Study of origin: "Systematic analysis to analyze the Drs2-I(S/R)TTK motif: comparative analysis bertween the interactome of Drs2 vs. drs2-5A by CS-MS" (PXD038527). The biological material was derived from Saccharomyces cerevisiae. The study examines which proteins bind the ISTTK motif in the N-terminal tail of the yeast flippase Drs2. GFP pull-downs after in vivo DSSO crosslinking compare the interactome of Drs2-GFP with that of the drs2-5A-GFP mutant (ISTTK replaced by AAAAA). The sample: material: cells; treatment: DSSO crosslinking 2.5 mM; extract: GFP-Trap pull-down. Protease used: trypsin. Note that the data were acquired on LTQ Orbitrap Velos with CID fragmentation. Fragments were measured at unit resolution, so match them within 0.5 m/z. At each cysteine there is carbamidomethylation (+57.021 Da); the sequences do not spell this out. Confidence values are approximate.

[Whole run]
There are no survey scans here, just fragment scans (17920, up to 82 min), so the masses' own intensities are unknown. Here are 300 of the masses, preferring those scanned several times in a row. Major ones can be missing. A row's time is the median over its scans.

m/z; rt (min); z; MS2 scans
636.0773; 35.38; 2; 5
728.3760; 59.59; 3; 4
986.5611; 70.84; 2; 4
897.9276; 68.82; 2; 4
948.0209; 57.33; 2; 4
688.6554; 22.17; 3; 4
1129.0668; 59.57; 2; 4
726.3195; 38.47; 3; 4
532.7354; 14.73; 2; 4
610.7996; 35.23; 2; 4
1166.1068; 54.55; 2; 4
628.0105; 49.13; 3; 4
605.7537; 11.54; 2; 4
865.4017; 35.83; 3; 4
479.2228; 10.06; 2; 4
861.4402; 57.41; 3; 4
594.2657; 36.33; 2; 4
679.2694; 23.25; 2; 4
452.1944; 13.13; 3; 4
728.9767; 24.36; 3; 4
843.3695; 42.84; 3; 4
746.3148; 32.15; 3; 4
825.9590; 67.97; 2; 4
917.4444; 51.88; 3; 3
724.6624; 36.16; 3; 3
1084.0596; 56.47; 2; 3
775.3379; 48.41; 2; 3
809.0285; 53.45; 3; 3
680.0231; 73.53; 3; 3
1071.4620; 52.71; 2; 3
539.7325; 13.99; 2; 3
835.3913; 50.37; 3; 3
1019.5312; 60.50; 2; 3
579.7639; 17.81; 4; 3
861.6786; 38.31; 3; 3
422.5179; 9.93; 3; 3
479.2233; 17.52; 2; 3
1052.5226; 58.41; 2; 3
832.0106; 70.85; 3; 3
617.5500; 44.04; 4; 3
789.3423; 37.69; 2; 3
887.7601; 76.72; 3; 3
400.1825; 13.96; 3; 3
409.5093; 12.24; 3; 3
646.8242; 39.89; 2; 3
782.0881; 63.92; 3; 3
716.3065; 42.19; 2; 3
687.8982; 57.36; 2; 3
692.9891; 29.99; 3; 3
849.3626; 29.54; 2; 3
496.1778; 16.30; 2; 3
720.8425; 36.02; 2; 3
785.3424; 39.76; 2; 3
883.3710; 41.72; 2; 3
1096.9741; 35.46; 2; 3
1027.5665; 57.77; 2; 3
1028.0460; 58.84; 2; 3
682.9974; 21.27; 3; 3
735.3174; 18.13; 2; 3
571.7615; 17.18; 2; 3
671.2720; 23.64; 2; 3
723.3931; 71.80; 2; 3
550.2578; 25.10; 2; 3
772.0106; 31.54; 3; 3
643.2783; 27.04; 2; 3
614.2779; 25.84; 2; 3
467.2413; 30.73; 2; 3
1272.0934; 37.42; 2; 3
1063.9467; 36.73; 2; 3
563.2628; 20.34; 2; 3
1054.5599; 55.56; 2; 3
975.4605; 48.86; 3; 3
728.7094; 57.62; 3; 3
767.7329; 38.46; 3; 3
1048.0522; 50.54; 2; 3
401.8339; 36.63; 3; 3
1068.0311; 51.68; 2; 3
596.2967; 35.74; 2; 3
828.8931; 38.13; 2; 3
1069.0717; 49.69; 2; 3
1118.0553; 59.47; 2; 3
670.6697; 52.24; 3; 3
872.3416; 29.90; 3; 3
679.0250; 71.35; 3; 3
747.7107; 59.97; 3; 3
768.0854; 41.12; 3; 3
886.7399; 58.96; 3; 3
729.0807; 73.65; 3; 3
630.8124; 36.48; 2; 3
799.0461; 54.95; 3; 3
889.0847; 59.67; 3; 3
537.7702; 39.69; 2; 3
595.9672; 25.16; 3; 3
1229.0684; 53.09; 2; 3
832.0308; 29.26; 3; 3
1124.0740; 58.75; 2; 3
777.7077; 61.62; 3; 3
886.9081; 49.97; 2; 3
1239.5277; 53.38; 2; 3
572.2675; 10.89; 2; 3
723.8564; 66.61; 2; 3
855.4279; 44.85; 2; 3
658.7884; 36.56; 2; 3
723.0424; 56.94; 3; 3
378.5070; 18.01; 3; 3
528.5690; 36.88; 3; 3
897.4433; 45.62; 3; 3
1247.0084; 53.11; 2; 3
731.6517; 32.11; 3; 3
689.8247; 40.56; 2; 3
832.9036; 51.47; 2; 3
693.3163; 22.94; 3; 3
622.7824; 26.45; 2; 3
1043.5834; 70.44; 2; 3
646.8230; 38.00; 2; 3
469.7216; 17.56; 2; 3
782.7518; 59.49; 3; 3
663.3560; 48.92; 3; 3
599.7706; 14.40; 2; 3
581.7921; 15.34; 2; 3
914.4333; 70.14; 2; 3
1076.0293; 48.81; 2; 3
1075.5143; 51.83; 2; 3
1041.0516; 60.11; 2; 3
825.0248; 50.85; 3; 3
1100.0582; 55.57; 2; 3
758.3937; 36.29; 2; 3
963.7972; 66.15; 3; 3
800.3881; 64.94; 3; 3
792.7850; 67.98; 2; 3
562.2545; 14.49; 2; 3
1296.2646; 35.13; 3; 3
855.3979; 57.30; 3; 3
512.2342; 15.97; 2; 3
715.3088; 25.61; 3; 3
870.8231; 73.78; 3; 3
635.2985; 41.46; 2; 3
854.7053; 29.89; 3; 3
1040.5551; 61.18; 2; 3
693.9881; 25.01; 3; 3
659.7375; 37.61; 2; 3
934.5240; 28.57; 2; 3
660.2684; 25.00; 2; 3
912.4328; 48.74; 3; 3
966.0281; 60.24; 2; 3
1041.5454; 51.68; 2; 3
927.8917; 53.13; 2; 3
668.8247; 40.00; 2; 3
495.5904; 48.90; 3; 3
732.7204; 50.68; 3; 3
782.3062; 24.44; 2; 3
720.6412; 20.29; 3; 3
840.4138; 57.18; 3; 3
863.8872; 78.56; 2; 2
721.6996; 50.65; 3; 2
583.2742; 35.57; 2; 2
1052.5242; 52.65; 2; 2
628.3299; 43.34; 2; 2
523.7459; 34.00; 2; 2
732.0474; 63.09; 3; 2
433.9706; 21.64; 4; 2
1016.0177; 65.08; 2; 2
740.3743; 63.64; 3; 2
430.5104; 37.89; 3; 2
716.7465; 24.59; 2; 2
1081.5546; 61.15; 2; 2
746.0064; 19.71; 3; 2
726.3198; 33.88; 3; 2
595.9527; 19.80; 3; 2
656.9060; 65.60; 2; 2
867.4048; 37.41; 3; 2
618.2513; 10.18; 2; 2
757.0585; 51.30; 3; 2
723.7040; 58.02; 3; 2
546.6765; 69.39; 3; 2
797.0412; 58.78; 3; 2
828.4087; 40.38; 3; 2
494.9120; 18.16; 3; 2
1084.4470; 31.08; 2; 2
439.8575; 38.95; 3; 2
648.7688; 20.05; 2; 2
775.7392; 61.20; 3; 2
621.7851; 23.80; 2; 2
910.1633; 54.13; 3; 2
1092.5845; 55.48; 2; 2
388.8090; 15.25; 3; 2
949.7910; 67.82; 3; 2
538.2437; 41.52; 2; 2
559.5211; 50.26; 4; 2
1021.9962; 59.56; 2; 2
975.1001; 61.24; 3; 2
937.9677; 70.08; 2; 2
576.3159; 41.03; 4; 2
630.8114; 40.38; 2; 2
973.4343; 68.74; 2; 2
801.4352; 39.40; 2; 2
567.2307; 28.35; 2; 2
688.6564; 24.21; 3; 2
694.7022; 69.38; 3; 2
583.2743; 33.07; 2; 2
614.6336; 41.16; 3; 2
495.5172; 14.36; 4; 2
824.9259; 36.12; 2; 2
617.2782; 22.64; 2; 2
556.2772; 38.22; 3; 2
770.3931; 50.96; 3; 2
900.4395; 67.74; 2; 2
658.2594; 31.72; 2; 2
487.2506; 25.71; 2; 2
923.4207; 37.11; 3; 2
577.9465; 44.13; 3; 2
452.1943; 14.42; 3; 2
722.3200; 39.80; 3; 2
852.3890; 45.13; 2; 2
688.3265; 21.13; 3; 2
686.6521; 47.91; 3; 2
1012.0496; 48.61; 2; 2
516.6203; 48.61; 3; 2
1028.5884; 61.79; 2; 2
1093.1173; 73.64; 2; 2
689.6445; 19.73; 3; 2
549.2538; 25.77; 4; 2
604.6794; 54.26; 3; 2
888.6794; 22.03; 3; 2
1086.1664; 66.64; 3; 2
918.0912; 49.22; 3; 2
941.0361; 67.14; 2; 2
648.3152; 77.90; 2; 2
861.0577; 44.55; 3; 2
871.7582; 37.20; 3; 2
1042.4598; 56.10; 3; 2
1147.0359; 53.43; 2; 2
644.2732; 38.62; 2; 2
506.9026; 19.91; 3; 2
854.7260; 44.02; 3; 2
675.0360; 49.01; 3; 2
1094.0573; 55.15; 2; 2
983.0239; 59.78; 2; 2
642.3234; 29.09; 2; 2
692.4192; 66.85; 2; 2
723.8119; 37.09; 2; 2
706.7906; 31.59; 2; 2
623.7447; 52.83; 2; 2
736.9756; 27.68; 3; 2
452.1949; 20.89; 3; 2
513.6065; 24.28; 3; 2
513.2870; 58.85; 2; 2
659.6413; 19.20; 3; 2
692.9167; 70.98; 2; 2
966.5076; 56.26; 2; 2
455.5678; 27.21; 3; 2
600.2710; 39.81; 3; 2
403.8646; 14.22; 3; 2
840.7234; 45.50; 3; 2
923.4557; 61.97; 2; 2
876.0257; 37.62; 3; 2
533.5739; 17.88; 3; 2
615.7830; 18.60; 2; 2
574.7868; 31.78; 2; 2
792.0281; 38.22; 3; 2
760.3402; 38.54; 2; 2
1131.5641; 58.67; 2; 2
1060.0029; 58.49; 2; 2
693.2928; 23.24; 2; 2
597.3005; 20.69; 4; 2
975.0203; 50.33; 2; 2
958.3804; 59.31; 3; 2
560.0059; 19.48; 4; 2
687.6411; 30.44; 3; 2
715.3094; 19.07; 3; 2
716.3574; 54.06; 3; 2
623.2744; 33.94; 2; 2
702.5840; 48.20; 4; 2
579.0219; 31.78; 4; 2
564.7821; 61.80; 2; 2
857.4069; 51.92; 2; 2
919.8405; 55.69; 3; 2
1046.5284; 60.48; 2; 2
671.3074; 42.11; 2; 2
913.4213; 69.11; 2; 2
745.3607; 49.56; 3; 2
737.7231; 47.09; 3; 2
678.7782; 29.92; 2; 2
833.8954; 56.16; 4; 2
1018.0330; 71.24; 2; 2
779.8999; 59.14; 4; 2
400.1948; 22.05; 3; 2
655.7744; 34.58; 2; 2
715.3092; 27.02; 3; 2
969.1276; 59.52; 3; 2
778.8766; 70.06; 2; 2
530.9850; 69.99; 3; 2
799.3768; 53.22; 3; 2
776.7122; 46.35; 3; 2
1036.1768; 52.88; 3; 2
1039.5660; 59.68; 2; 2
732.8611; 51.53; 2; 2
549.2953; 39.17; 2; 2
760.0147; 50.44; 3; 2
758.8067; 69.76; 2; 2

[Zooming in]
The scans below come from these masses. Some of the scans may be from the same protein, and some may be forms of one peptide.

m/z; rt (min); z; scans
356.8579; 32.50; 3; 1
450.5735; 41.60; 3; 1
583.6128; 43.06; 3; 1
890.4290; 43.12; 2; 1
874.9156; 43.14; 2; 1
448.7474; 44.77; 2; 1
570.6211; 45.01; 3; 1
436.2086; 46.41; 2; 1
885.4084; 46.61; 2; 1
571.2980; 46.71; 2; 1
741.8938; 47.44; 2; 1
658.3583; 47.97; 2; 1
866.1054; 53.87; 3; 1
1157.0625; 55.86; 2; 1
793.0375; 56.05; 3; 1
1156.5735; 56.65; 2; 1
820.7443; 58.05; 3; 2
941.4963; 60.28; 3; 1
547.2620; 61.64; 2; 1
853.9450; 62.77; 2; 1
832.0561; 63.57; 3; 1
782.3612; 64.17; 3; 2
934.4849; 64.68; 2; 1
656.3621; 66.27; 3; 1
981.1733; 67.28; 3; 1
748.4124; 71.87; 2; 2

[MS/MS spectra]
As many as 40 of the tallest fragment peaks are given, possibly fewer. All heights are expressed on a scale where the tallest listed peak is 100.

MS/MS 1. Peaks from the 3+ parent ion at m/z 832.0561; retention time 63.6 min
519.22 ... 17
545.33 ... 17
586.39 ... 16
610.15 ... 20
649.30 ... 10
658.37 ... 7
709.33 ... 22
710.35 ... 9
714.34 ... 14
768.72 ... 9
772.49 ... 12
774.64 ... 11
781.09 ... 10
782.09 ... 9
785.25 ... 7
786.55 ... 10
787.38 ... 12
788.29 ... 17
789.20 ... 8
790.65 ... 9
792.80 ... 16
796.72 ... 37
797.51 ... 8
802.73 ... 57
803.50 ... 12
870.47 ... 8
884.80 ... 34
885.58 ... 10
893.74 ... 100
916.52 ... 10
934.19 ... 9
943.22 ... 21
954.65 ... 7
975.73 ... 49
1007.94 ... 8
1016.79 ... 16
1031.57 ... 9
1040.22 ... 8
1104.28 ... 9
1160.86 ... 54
Top candidate: [+42.0106]-MECFVPLRCDLDGSNIEQLR, probability 0.99
Source protein: Trafficking protein particle complex II-specific subunit 65 (TRS65, P32893)
Explained peaks: 893.74 -> y15 2+; 1160.86 -> b19 2+ or y19 2+; 975.73 -> b16 2+; 709.33 -> b5; 943.22 -> y16 2+; 610.15 -> b4; 545.33 -> y4; 788.29 -> b6-H2O or y13 2+; 1016.79 -> y17 2+; 772.49 -> y6; 774.64 -> y19 3+; 916.52 -> y8; 781.09 -> b12-H2O 2+; 934.19 -> y16-H2O 2+; 1104.28 -> b18 2+; 1031.57 -> y9; 1040.22 -> b17 2+; 658.37 -> y5

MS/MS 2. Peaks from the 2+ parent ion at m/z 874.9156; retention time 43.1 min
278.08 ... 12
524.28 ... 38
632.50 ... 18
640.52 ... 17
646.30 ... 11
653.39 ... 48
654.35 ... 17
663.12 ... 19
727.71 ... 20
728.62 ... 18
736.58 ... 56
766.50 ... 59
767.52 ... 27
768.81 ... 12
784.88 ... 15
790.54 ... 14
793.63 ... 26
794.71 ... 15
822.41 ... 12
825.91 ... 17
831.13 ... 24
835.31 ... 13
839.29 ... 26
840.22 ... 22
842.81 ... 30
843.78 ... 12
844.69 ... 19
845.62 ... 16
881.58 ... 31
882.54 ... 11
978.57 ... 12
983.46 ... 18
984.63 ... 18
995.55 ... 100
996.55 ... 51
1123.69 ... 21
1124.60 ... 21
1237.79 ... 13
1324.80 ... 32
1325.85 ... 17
Top candidate: YNFSNKNDIETFTR, probability 0.99
Source protein: Recyclin-1 (RCY1, P39531)
Explained peaks: 995.55 -> y8; 766.50 -> y6; 736.58 -> y12 2+; 996.55 -> y8 M+1; 653.39 -> y5; 524.28 -> y4; 1324.80 -> y11; 881.58 -> y7; 767.52 -> y6 M+1; 793.63 -> y13 2+; 1123.69 -> y9; 663.12 -> y11 2+; 983.46 -> b8; 654.35 -> y5 M+1; 1325.85 -> y11 M+1; 1237.79 -> y10; 278.08 -> b2; 978.57 -> y8-NH3; 882.54 -> y7 M+1

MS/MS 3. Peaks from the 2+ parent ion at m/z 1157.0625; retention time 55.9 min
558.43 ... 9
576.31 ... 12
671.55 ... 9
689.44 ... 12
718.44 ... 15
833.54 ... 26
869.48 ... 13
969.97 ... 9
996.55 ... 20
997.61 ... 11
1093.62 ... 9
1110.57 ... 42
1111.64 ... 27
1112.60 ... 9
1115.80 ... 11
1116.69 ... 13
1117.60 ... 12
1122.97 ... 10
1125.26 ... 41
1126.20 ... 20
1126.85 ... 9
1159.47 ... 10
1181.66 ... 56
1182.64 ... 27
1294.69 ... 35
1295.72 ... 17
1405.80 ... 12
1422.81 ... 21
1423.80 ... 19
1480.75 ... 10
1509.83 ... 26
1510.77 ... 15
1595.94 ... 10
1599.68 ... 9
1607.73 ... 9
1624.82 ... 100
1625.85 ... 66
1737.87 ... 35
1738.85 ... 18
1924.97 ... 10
Top candidate: VFESLIN[+0.9840]SQLANYDTQVQDK, probability 0.65 or VFESLINSQ[+0.9840]LANYDTQVQDK, probability 0.25
Too few site-determining ions to place the modification firmly.
Source protein: Recyclin-1 (RCY1, P39531)
Explained peaks for the first candidate: 1624.82 -> y14; 1625.85 -> y14 M+1; 1181.66 -> y10; 1110.57 -> y9; 1294.69 -> y11; 1737.87 -> y15; 1182.64 -> y10 M+1; 1111.64 -> y9 M+1; 833.54 -> y7; 1509.83 -> y13; 1422.81 -> y12; 996.55 -> y8; 1423.80 -> y12 M+1; 1738.85 -> y15 M+1; 1295.72 -> y11 M+1; 718.44 -> y6; 1510.77 -> y13 M+1; 869.48 -> y15 2+; 576.31 -> b5; 689.44 -> b6; 1405.80 -> y12-NH3; 997.61 -> y8 M+1; 1480.75 -> b13; 1595.94 -> b14; 558.43 -> b5-H2O; 671.55 -> b6-H2O; 1607.73 -> y14-NH3; 1093.62 -> y9-NH3

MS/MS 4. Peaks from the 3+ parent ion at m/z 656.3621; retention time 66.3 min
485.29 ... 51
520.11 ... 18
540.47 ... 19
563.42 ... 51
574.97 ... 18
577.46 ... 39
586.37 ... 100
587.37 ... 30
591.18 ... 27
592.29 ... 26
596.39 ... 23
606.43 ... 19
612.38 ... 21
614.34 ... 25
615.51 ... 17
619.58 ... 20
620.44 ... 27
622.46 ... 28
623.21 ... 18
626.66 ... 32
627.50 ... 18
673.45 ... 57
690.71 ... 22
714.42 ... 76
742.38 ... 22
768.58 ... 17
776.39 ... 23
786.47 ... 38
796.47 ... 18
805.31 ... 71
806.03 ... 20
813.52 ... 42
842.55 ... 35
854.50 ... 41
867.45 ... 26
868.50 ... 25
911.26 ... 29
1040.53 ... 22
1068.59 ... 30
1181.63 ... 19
Top candidate: [+42.0106]-SDINEKLPELLQDAVLK, probability 0.99
Source protein: Deoxyhypusine synthase (DYS1, P38791)
Explained peaks: 805.31 -> b14 2+ or y14 2+; 673.45 -> y6; 563.42 -> y10 2+; 854.50 -> b15 2+; 786.47 -> y7; 842.55 -> b7; 1068.59 -> b9; 911.26 -> b16 2+; 591.18 -> b10 2+; 1181.63 -> b10; 768.58 -> y7-H2O

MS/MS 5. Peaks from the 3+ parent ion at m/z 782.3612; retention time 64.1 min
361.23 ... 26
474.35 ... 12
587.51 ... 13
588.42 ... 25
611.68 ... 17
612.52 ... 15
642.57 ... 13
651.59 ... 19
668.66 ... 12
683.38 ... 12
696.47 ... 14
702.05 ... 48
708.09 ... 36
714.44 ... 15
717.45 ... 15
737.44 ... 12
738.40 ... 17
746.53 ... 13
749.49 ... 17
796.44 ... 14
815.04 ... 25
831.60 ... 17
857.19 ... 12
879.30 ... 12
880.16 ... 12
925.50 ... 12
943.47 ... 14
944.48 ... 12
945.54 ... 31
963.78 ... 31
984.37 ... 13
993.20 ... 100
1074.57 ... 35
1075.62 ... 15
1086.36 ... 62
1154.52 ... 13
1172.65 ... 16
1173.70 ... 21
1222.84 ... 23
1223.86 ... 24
Top candidate: TSTIDDYFTQVENNENLWR, probability 0.99
Source protein: Trafficking protein particle complex II-specific subunit 65 (TRS65, P32893)
Explained peaks: 993.20 -> b17 2+; 1086.36 -> b18 2+; 702.05 -> y11 2+; 1074.57 -> y8; 945.54 -> y7; 361.23 -> y2; 588.42 -> y4; 815.04 -> b14 2+; 1173.70 -> y9; 651.59 -> y10 2+; 831.60 -> y6; 1172.65 -> b10; 1075.62 -> y8 M+1; 717.45 -> y5; 796.44 -> b7; 943.47 -> b8; 642.57 -> y10-H2O 2+; 587.51 -> y9 2+; 474.35 -> y3; 857.19 -> y13 2+; 925.50 -> b8-H2O

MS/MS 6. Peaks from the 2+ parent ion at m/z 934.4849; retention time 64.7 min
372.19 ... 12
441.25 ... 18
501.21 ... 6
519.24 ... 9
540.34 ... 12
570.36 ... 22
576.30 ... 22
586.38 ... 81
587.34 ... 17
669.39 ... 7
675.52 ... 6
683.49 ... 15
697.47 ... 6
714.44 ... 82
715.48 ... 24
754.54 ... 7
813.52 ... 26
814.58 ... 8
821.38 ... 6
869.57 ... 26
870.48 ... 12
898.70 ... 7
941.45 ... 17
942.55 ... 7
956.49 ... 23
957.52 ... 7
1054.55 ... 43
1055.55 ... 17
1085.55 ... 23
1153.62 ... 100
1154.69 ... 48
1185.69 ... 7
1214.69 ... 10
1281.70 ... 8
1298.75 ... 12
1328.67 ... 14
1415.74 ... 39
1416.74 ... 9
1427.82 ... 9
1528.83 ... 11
Top candidate: ILLISNEESN[+0.9840]AIEFFK, probability 0.98
Source protein: Recyclin-1 (RCY1, P39531)
Explained peaks: 1415.74 -> y12; 869.57 -> y7; 956.49 -> y8; 1085.55 -> y9; 570.36 -> y4; 441.25 -> y3; 683.49 -> y5; 1328.67 -> y11; 540.34 -> b5; 1298.75 -> b12; 870.48 -> y7 M+1; 1528.83 -> y13; 1214.69 -> y10; 1416.74 -> y12 M+1; 1427.82 -> b13; 1281.70 -> b12-NH3; 1185.69 -> b11; 754.54 -> y6; 957.52 -> y8 M+1; 821.38 -> y14 2+

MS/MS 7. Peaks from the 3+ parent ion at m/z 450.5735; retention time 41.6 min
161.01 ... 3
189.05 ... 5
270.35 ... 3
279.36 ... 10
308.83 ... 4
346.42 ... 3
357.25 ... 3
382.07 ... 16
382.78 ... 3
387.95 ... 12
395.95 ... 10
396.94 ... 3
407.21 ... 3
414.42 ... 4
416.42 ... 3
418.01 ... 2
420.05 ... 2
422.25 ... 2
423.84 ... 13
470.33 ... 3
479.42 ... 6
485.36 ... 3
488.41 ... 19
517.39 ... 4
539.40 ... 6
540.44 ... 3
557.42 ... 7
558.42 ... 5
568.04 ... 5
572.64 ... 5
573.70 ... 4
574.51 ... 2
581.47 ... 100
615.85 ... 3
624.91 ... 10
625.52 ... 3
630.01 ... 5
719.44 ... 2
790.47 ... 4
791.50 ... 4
Top candidate: TSWETEVTLKR, probability 0.99
Source protein: Trafficking protein particle complex II-specific subunit 65 (TRS65, P32893)
Explained peaks: 581.47 -> y9 2+; 488.41 -> y8 2+; 382.07 -> y9-H2O 3+; 423.84 -> y7 2+; 387.95 -> y9 3+; 624.91 -> y10 2+; 189.05 -> b2; 517.39 -> y4; 308.83 -> y5 2+; 416.42 -> y3; 357.25 -> b3-H2O

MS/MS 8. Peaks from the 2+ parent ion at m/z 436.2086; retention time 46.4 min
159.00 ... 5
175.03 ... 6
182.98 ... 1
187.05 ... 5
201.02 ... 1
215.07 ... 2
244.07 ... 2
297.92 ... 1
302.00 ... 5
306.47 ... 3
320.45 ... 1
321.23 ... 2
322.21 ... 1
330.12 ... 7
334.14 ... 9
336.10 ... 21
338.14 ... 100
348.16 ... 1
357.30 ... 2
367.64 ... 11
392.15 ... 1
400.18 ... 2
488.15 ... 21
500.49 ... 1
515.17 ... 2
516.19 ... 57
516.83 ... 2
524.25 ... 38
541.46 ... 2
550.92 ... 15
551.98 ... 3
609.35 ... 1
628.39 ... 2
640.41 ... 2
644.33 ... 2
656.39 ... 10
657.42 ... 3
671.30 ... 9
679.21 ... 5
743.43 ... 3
Top candidate: no reliable match

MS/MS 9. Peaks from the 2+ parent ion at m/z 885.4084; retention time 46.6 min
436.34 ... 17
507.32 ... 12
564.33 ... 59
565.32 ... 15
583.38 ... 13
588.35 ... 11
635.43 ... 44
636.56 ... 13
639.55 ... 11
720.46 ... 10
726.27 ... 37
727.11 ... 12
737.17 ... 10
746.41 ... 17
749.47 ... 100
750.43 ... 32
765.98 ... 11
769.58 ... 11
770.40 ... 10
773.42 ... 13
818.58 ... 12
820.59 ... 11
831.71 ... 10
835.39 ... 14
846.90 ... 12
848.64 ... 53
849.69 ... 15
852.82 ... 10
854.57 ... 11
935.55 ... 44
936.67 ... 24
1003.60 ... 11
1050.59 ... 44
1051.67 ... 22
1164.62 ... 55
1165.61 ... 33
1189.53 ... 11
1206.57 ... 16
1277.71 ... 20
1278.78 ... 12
Top candidate: FDTELNDSVNAGANFR, probability 0.99
Source protein: Recyclin-1 (RCY1, P39531)
Explained peaks: 749.47 -> y7; 564.33 -> y5; 1164.62 -> y11; 848.64 -> y8; 1050.59 -> y10; 635.43 -> y6; 935.55 -> y9; 1165.61 -> y11 M+1; 750.43 -> y7 M+1; 936.67 -> y9 M+1; 1051.67 -> y10 M+1; 1277.71 -> y12; 436.34 -> y3; 1206.57 -> b11; 565.32 -> y5 M+1; 849.69 -> y8 M+1; 835.39 -> b7; 636.56 -> y6 M+1; 507.32 -> y4; 1278.78 -> y12 M+1; 588.35 -> b5-H2O; 1189.53 -> b11-NH3; 639.55 -> y12 2+; 1003.60 -> b9-H2O; 720.46 -> b6

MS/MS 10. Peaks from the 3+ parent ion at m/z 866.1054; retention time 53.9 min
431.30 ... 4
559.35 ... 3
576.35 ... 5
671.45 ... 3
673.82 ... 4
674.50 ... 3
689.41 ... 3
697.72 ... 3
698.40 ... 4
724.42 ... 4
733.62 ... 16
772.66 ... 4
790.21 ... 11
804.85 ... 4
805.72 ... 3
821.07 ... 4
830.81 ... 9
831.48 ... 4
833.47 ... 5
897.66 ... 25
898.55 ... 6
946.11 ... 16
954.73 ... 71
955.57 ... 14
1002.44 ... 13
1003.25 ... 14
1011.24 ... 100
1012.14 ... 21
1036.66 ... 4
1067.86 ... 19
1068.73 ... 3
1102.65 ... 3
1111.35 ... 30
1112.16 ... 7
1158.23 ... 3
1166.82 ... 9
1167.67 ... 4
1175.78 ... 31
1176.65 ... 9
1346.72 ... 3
Top candidate: VFESLINSQLANYDTQVQDKQR, probability 0.99
Source protein: Recyclin-1 (RCY1, P39531)
Explained peaks: 1011.24 -> y17 2+; 954.73 -> y16 2+; 1175.78 -> y20 2+; 1111.35 -> y19 2+; 897.66 -> y15 2+; 1067.86 -> y18 2+; 733.62 -> y12 2+; 1002.44 -> y8; 790.21 -> y13 2+; 1166.82 -> y20-H2O 2+; 576.35 -> b5; 431.30 -> y3; 724.42 -> y12-H2O 2+; 671.45 -> b6-H2O; 689.41 -> b6; 697.72 -> y11 2+

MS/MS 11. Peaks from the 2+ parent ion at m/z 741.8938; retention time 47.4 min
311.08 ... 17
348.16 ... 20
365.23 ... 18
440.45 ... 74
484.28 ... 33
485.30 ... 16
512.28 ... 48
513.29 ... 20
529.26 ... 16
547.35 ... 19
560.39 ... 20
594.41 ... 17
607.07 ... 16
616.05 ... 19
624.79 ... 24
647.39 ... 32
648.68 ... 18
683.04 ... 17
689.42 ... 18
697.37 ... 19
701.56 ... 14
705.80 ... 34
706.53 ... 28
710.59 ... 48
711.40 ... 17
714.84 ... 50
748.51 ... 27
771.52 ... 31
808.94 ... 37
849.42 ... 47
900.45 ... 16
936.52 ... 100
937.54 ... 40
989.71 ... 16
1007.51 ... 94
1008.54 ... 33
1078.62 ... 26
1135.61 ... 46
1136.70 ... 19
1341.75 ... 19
Top candidate: FSLGAASTTSLVNSK, probability 0.99
Source protein: Trafficking protein particle complex II-specific subunit 65 (TRS65, P32893)
Explained peaks: 936.52 -> y9; 1007.51 -> y10; 849.42 -> y8; 1135.61 -> y12; 937.54 -> y9 M+1; 1008.54 -> y10 M+1; 647.39 -> y6; 748.51 -> y7; 1078.62 -> y11; 624.79 -> y13 2+; 348.16 -> y3 or b3; 560.39 -> y5; 1136.70 -> y12 M+1; 616.05 -> y13-H2O 2+; 547.35 -> b6; 529.26 -> b6-H2O

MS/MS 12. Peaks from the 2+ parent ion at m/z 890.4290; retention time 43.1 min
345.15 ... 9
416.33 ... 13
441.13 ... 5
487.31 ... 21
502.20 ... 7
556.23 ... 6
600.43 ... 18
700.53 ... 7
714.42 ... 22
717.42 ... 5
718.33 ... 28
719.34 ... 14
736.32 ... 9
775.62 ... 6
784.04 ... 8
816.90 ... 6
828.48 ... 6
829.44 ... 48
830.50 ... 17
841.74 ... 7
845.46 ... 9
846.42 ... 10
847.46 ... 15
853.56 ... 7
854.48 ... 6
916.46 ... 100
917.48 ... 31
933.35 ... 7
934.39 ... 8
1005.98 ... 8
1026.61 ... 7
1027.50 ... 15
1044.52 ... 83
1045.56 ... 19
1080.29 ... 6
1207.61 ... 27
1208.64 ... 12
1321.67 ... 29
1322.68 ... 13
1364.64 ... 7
Top candidate: ESELNYQSN[+0.9840]NLAAVAR, probability 0.90 or ESELNYQSNN[+0.9840]LAAVAR, probability 0.10
Too few site-determining ions to place the modification firmly.
Source protein: Recyclin-1 (RCY1, P39531)
Explained peaks for the first candidate: 916.46 -> y9; 1044.52 -> y10; 829.44 -> y8; 917.48 -> y9 M+1; 1321.67 -> y12; 718.33 -> b6-H2O; 1207.61 -> y11; 714.42 -> y7; 487.31 -> y5; 1045.56 -> y10 M+1; 600.43 -> y6; 830.50 -> y8 M+1; 847.46 -> b7-NH3; 1027.50 -> y10-NH3; 416.33 -> y4; 1322.68 -> y12 M+1; 1208.64 -> y11 M+1; 846.42 -> b7-H2O; 736.32 -> b6; 345.15 -> y3; 934.39 -> b8-NH3; 1026.61 -> y10-H2O; 1364.64 -> b12; 933.35 -> b8-H2O; 556.23 -> b5-NH3; 816.90 -> y15-H2O 2+; 441.13 -> b4-H2O

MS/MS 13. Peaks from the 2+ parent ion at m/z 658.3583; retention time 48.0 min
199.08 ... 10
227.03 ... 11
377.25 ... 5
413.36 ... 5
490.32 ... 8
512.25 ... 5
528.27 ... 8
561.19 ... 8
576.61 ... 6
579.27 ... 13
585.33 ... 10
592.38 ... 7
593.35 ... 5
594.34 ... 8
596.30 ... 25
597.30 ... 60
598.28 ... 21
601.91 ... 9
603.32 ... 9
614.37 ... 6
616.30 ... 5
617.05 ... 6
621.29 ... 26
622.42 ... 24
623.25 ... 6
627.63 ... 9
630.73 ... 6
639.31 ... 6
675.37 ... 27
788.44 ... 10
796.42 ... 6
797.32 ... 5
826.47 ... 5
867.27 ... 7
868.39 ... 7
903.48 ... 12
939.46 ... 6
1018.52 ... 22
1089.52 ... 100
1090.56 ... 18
Top candidate: ILAN[+0.9840]DINALETK, probability 0.99
Source protein: Protein EMP47 (EMP47, P43555)
Explained peaks: 1089.52 -> y10; 675.37 -> y6; 1018.52 -> y9; 1090.56 -> y10 M+1; 903.48 -> y8; 227.03 -> b2; 788.44 -> y7; 199.08 -> a2; 601.91 -> y11 2+; 561.19 -> y5; 490.32 -> y4; 528.27 -> b5; 939.46 -> b9; 413.36 -> b4; 826.47 -> b8; 377.25 -> y3

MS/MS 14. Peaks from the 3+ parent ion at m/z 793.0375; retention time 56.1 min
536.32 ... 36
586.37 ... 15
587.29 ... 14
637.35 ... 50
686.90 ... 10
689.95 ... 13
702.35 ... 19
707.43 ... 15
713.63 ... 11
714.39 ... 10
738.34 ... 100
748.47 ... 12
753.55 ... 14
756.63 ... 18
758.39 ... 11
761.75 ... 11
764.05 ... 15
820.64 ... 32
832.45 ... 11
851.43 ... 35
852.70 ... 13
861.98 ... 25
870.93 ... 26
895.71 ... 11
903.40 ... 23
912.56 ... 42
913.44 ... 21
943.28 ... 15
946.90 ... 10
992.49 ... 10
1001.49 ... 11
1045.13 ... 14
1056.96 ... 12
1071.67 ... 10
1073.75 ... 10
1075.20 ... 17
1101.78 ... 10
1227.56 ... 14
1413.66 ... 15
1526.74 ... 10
Top candidate: VETYYQESAGVADLITTCSGGR, probability 0.90
Source protein: Glycerol-3-phosphate dehydrogenase [NAD(+)] 2, mitochondrial (GPD2, P41911)
Explained peaks: 738.34 -> y7; 637.35 -> y6; 912.56 -> b17-H2O 2+; 536.32 -> y5; 851.43 -> y8; 820.64 -> b15 2+; 870.93 -> b16 2+; 1075.20 -> y20 2+; 1413.66 -> b13; 764.05 -> b14 2+; 707.43 -> b13 2+; 943.28 -> y18 2+; 1045.13 -> b19 2+; 1227.56 -> b11; 1001.49 -> b18 2+; 1073.75 -> b20 2+; 1526.74 -> b14; 992.49 -> b18-H2O 2+

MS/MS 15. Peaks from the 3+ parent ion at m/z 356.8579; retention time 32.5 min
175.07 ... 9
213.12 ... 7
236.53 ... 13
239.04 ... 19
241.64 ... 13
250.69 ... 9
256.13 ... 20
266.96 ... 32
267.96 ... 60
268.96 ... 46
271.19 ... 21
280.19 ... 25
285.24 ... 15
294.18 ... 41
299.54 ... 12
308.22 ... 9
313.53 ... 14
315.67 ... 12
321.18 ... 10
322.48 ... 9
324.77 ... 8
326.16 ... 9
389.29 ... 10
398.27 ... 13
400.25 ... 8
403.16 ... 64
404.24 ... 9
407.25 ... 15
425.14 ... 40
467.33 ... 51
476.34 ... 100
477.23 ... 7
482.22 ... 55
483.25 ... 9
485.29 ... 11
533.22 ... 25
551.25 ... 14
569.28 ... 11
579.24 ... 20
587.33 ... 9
Top candidate: VRFPSGSYR, probability 0.99
Source protein: Protein EMP47 (EMP47, P43555)
Explained peaks: 403.16 -> b3; 482.22 -> y4; 294.18 -> b5 2+; 425.14 -> y3; 256.13 -> b2; 285.24 -> y5 2+ or b5-H2O 2+; 407.25 -> y7 2+ or y3-H2O; 241.64 -> y4 2+ or b4-H2O 2+; 569.28 -> y5; 485.29 -> y8 2+; 404.24 -> b3 M+1; 250.69 -> b4 2+; 175.07 -> y1; 587.33 -> b5; 483.25 -> y4 M+1; 213.12 -> y3 2+

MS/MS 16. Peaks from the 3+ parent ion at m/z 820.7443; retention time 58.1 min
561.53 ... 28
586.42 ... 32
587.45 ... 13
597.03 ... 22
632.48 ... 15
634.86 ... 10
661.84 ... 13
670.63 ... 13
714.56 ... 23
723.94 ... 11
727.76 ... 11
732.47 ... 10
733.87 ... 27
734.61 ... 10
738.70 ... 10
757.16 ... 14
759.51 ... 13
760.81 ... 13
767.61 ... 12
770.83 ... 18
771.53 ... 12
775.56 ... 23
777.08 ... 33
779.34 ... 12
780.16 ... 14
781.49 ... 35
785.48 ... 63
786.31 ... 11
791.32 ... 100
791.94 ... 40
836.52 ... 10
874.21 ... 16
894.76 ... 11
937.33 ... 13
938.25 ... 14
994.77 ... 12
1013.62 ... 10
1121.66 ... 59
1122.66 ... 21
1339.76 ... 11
Top candidate: KLYNNNLANFFPTSYSNDPLK, probability 0.90
Source protein: Recyclin-1 (RCY1, P39531)
Explained peaks: 1121.66 -> y10; 791.94 -> y14-H2O 2+; 586.42 -> y5; 561.53 -> y10 2+; 597.03 -> b10 2+; 1122.66 -> y10 M+1; 938.25 -> b16 2+; 587.45 -> y5 M+1; 670.63 -> b11 2+; 894.76 -> b15 2+; 1339.76 -> b11; 634.86 -> y11 2+; 836.52 -> y7

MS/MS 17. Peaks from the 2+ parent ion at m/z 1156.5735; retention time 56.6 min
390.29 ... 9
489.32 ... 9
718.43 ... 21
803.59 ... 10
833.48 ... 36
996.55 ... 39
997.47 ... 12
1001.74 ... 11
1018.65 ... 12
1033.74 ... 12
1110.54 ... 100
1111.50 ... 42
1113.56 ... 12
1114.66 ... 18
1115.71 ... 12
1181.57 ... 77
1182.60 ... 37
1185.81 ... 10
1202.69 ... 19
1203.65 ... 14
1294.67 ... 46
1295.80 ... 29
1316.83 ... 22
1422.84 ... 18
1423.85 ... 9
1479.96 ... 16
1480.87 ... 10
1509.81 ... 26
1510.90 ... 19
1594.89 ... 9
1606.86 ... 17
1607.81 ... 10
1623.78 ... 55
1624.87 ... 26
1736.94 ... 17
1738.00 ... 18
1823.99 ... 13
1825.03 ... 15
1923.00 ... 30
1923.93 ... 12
Top candidate: VFESLINSQLANYDTQVQDK, probability 0.99
Source protein: Recyclin-1 (RCY1, P39531)
Explained peaks: 1110.54 -> y9; 1181.57 -> y10; 1623.78 -> y14; 1294.67 -> y11; 1111.50 -> y9 M+1; 996.55 -> y8; 1182.60 -> y10 M+1; 833.48 -> y7; 1923.00 -> b17; 1295.80 -> y11 M+1; 1624.87 -> y14 M+1; 1509.81 -> y13; 1316.83 -> b12; 718.43 -> y6; 1510.90 -> y13 M+1; 1202.69 -> b11; 1738.00 -> y15 M+1; 1422.84 -> y12; 1114.66 -> b10-NH3; 1606.86 -> y14-NH3; 1736.94 -> y15; 1479.96 -> b13; 1825.03 -> b16 M+1; 1203.65 -> b11 M+1; 1823.99 -> b16; 997.47 -> y8 M+1; 1018.65 -> b9; 1923.93 -> b17 M+1; 1115.71 -> b10-NH3 M+1; 1033.74 -> y18 2+; 1607.81 -> y14-NH3 M+1; 1480.87 -> b13 M+1; 803.59 -> b7; 1423.85 -> y12 M+1; 489.32 -> y4; 390.29 -> y3; 1594.89 -> b14

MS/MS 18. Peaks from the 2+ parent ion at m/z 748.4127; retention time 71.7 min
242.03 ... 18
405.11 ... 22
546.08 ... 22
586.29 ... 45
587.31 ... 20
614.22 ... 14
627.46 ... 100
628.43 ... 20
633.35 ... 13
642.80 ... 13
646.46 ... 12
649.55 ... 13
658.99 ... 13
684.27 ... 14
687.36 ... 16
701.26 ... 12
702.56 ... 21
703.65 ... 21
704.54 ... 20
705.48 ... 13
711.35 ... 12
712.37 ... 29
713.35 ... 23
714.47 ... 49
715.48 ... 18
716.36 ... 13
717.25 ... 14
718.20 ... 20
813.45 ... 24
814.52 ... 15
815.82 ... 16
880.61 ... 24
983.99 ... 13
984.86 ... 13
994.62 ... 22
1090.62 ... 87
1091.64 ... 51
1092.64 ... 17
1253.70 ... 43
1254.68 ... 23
Top candidate: LQYPIFSLLNMR isolated at M+1, probability 0.50
Source protein: Trafficking protein particle complex II-specific subunit 65 (TRS65, P32893), if the peptide is right
Explained peaks: 627.46 -> y10 2+; 1090.62 -> y9; 1091.64 -> y9 M+1; 1253.70 -> y10; 880.61 -> y7; 1254.68 -> y10 M+1; 405.11 -> b3; 546.08 -> y9 2+; 242.03 -> b2; 646.46 -> y5

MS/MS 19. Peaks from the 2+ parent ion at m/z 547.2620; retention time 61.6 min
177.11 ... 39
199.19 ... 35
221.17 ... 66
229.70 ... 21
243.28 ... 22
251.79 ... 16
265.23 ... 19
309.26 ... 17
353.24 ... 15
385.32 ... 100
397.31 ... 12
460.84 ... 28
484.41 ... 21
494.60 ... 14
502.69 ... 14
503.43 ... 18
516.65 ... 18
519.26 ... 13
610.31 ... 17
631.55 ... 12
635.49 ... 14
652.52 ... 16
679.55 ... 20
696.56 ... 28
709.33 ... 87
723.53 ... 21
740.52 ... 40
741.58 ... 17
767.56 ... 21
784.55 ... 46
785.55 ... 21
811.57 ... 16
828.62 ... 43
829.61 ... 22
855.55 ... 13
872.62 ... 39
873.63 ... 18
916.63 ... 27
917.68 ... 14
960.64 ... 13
Top candidate: [+42.0106]-MECFVPLR, probability 0.99
Source protein: Trafficking protein particle complex II-specific subunit 65 (TRS65, P32893)
Explained peaks: 385.32 -> y3; 709.33 -> b5; 460.84 -> y7 2+; 484.41 -> y4; 610.31 -> b4; 631.55 -> y5

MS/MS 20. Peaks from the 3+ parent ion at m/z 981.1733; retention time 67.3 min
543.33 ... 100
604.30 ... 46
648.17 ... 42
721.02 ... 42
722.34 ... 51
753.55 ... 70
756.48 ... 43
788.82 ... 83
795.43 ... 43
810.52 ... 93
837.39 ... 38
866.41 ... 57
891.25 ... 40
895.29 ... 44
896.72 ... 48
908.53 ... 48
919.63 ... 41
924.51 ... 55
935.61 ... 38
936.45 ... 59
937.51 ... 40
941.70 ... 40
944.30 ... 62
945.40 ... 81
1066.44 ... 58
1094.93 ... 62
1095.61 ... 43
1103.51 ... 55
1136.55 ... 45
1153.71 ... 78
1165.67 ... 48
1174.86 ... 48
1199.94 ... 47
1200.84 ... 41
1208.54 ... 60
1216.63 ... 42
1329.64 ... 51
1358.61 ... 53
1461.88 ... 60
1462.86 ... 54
Top candidate: QLYN[+0.9840]GPVNYDGLQLLVDNNGPLGPTLR, probability 0.45 or QLYNGPVN[+0.9840]YDGLQLLVDNNGPLGPTLR, probability 0.05
Too few site-determining ions to place the modification firmly.
Source protein: Protein EMP47 (EMP47, P43555), if the peptide is right
Explained peaks for the first candidate: 543.33 -> y5; 810.52 -> y8; 788.82 -> b14 2+; 1153.71 -> y11; 753.55 -> y7; 1094.93 -> b20 2+; 1066.44 -> b19 2+; 924.51 -> y9; 1165.67 -> b10; 895.29 -> b16 2+

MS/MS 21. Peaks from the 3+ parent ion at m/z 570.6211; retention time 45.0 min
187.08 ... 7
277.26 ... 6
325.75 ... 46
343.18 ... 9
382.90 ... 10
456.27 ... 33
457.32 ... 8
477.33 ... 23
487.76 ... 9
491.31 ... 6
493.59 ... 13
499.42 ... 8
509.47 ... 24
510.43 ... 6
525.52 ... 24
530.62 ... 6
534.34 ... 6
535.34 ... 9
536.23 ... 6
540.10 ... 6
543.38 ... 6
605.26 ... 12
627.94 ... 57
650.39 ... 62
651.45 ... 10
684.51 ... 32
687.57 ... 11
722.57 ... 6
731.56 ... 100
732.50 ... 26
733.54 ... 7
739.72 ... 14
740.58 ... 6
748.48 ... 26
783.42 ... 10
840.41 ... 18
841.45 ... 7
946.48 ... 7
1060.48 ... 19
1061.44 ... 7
Top candidate: TLQLPDDYNPPPPSR, probability 0.99
Source protein: Recyclin-1 (RCY1, P39531)
Explained peaks: 650.39 -> y6; 627.94 -> y11 2+ or b11 2+; 325.75 -> y6 2+; 456.27 -> y4 or b4; 684.51 -> y12 2+; 748.48 -> y13 2+; 1060.48 -> b9; 651.45 -> y6 M+1; 382.90 -> y7 2+; 783.42 -> b7; 535.34 -> b5-H2O or y5-H2O; 343.18 -> b3; 946.48 -> b8; 1061.44 -> b9 M+1; 187.08 -> a2; 530.62 -> b9 2+

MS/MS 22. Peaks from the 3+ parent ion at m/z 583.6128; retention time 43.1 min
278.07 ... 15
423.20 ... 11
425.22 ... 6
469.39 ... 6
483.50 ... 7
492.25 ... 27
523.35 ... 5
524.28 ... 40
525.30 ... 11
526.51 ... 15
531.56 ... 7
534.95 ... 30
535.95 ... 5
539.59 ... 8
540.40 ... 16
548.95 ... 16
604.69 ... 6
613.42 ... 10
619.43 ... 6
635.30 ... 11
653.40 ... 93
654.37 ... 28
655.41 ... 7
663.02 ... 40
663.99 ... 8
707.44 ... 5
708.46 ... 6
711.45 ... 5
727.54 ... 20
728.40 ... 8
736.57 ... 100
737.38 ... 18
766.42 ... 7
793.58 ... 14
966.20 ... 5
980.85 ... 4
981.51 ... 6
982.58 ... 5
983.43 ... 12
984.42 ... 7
Same neutral mass as scan 2, at another charge and at about the same time. Recurring here: scan 2's b2, b8, y4, y5, y6, y11 2+, y12 2+ and y13 2+.
Top candidate: YNFSNKNDIETFTR, probability 0.99
Source protein: Recyclin-1 (RCY1, P39531)
Explained peaks: 736.57 -> y12 2+; 653.40 -> y5; 663.02 -> y11 2+; 524.28 -> y4; 654.37 -> y5 M+1; 492.25 -> b8 2+; 727.54 -> y12-H2O 2+; 548.95 -> b9 2+; 278.07 -> b2; 793.58 -> y13 2+; 983.43 -> b8; 525.30 -> y4 M+1; 423.20 -> y3; 635.30 -> y5-H2O; 613.42 -> b10 2+; 984.42 -> b8 M+1; 766.42 -> y6; 425.22 -> b3; 619.43 -> y10 2+

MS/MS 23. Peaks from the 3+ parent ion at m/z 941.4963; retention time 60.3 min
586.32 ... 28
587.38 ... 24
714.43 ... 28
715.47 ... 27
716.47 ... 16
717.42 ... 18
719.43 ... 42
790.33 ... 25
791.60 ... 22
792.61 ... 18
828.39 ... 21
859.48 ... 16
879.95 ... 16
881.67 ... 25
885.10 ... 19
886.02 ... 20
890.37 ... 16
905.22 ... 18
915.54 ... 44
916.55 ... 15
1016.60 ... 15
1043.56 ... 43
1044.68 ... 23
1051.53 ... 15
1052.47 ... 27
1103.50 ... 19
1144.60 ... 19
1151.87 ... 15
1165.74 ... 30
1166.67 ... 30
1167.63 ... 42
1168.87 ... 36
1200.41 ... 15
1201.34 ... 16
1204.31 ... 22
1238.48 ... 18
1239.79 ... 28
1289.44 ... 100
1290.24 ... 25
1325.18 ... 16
Top candidate: EIFINSVLKESELNYQSNNLAAVAR, probability 0.99
Source protein: Recyclin-1 (RCY1, P39531)
Explained peaks: 1289.44 -> b23 2+; 915.54 -> y9; 1043.56 -> y10; 1239.79 -> b22 2+; 714.43 -> y7; 1204.31 -> b21 2+; 828.39 -> y8; 717.42 -> y13 2+; 890.37 -> b15 2+ or y16 2+; 1016.60 -> a9

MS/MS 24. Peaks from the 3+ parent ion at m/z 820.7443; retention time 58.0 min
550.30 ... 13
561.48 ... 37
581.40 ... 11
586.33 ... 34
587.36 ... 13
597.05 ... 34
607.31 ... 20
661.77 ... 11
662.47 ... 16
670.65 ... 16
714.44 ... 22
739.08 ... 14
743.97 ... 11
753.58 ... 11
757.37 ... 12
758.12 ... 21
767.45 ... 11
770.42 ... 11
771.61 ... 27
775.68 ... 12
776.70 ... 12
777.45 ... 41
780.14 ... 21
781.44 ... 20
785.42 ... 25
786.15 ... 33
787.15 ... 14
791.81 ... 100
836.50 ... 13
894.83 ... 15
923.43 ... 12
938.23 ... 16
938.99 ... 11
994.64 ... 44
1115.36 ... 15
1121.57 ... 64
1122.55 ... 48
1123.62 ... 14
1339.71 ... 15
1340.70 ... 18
Same precursor as scan 16 and at about the same time. Recurring here: that scan's b11, b11 2+, b15 2+, b16 2+, y5, y7, y10 and y10 2+.
Top candidate: KLYNNNLANFFPTSYSNDPLK, probability 0.90
Source protein: Recyclin-1 (RCY1, P39531)
Explained peaks: 1121.57 -> y10; 1122.55 -> y10 M+1; 561.48 -> y10 2+; 597.05 -> b10 2+; 586.33 -> y5; 938.23 -> b16 2+; 670.65 -> b11 2+; 1339.71 -> b11; 894.83 -> b15 2+; 836.50 -> y7; 587.36 -> y5 M+1; 923.43 -> y8

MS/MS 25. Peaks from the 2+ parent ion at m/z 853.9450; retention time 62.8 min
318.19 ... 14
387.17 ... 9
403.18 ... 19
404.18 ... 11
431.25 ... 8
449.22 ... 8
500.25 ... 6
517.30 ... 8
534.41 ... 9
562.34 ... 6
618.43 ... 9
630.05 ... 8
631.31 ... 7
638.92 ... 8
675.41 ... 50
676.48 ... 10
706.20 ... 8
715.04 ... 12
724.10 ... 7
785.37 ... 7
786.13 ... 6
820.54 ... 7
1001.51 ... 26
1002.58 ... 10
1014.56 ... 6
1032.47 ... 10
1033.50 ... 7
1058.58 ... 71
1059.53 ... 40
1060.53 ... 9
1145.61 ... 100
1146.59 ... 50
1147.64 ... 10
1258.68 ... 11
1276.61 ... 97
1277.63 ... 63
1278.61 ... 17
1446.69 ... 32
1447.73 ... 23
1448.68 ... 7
Top candidate: FIGIMSGYYGTLSGLK, probability 0.99
Source protein: Trafficking protein particle complex II-specific subunit 65 (TRS65, P32893)
Explained peaks: 1145.61 -> y11; 1276.61 -> y12; 1058.58 -> y10; 1277.63 -> y12 M+1; 675.41 -> y7; 1146.59 -> y11 M+1; 1059.53 -> y10 M+1; 1446.69 -> y14; 1001.51 -> y9; 1447.73 -> b14; 403.18 -> a4; 318.19 -> b3; 715.04 -> y14-H2O 2+; 1258.68 -> y12-H2O; 1002.58 -> y9 M+1; 676.48 -> y7 M+1; 1032.47 -> b9; 618.43 -> y6; 534.41 -> a5; 387.17 -> y4-NH3; 517.30 -> y5; 630.05 -> y12-H2O 2+; 638.92 -> y12 2+; 706.20 -> b7; 431.25 -> b4; 1448.68 -> b14 M+1; 1033.50 -> b9 M+1; 724.10 -> y14 2+; 631.31 -> b6-H2O; 820.54 -> y8-H2O; 1014.56 -> b9-H2O; 500.25 -> y5-NH3; 562.34 -> b5

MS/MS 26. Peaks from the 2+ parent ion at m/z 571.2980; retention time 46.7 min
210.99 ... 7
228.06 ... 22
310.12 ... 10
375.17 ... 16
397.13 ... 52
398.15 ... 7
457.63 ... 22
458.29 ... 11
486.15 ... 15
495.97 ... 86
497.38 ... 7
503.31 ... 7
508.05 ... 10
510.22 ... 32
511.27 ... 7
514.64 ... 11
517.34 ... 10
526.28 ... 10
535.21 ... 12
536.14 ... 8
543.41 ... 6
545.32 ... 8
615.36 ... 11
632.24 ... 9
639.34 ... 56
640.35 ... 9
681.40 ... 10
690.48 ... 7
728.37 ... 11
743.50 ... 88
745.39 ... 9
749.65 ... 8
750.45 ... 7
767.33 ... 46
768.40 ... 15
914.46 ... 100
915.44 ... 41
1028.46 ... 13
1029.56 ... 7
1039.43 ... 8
Top candidate: LNFQEISYK, probability 0.99
Source protein: Trafficking protein particle complex II-specific subunit 65 (TRS65, P32893)
Explained peaks: 914.46 -> y7; 639.34 -> y5; 397.13 -> y3; 767.33 -> y6; 915.44 -> y7 M+1; 510.22 -> y4; 457.63 -> y7 2+; 228.06 -> b2; 375.17 -> b3; 768.40 -> y6 M+1; 486.15 -> b4-NH3; 1028.46 -> y8; 728.37 -> b6-NH3; 514.64 -> y8 2+; 310.12 -> y2; 632.24 -> b5; 640.35 -> y5 M+1; 745.39 -> b6; 511.27 -> y4 M+1; 210.99 -> b2-NH3; 398.15 -> y3 M+1; 503.31 -> b4; 1029.56 -> y8 M+1

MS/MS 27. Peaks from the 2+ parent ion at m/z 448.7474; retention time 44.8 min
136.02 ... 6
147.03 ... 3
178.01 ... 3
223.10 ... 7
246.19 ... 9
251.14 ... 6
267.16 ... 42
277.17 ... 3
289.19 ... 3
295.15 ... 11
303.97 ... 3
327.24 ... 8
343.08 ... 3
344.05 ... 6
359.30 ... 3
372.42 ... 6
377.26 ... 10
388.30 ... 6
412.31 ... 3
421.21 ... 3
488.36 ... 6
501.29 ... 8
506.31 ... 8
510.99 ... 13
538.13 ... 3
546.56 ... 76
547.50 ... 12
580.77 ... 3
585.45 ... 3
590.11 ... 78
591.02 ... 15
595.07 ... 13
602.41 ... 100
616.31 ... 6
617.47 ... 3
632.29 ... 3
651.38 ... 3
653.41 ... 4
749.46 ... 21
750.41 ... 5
Top candidate: FFNEIVK, probability 0.99
Source protein: Recyclin-1 (RCY1, P39531)
Explained peaks: 602.41 -> y5; 267.16 -> a2; 749.46 -> y6; 295.15 -> b2; 246.19 -> y2; 488.36 -> y4; 750.41 -> b6; 277.17 -> b2-H2O; 538.13 -> b4; 147.03 -> y1; 585.45 -> y5-NH3; 359.30 -> y3; 651.38 -> b5

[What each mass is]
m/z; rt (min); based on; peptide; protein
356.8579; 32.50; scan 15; VRFPSGSYR; EMP47
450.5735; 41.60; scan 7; TSWETEVTLKR; TRS65
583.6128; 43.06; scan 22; YNFSNKNDIETFTR; RCY1
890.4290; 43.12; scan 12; ESELNYQSN[+0.9840]NLAAVAR (site uncertain); RCY1
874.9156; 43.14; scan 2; YNFSNKNDIETFTR; RCY1
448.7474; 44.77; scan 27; FFNEIVK; RCY1
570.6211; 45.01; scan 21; TLQLPDDYNPPPPSR; RCY1
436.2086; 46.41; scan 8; unassigned; -
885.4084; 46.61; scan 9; FDTELNDSVNAGANFR; RCY1
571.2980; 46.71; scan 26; LNFQEISYK; TRS65
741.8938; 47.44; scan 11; FSLGAASTTSLVNSK; TRS65
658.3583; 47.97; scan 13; ILAN[+0.9840]DINALETK; EMP47
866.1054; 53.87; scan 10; VFESLINSQLANYDTQVQDKQR; RCY1
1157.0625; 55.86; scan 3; VFESLIN[+0.9840]SQLANYDTQVQDK (site uncertain); RCY1
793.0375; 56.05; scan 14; VETYYQESAGVADLITTCSGGR; GPD2
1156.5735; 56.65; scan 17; VFESLINSQLANYDTQVQDK; RCY1
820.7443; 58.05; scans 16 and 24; KLYNNNLANFFPTSYSNDPLK; RCY1
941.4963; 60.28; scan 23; EIFINSVLKESELNYQSNNLAAVAR; RCY1
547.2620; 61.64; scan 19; [+42.0106]-MECFVPLR; TRS65
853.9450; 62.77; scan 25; FIGIMSGYYGTLSGLK; TRS65
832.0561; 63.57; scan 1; [+42.0106]-MECFVPLRCDLDGSNIEQLR; TRS65
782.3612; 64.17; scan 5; TSTIDDYFTQVENNENLWR; TRS65
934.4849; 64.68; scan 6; ILLISNEESN[+0.9840]AIEFFK; RCY1
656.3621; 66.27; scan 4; [+42.0106]-SDINEKLPELLQDAVLK; DYS1
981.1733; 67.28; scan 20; QLYN[+0.9840]GPVNYDGLQLLVDNNGPLGPTLR (only a guess); EMP47, if the peptide is right
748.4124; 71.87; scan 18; LQYPIFSLLNMR isolated at M+1 (uncertain); TRS65, if the peptide is right

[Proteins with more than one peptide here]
- Scans 1, 5, 7, 11, 19, 25 and 26: 7 peptides of Trafficking protein particle complex II-specific subunit 65 (TRS65, P32893). These scans cover residues 1-20, 68-86, 259-267, 333-343, 392-406 and 524-539 of its 560 residues. Scan 18 may belong here too.
- Scans 2, 3, 6, 9, 10, 12, 16, 17, 21, 22, 23, 24 and 27: 10 peptides of Recyclin-1 (RCY1, P39531). These scans cover residues 109-129, 140-153, 163-187, 191-206, 328-343, 368-389, 663-677 and 724-730 of its 840 residues.
- Scans 13 and 15: 2 peptides of Protein EMP47 (EMP47, P43555). These scans cover residues 219-227 and 315-326 of its 445 residues. Scan 20 may belong here too.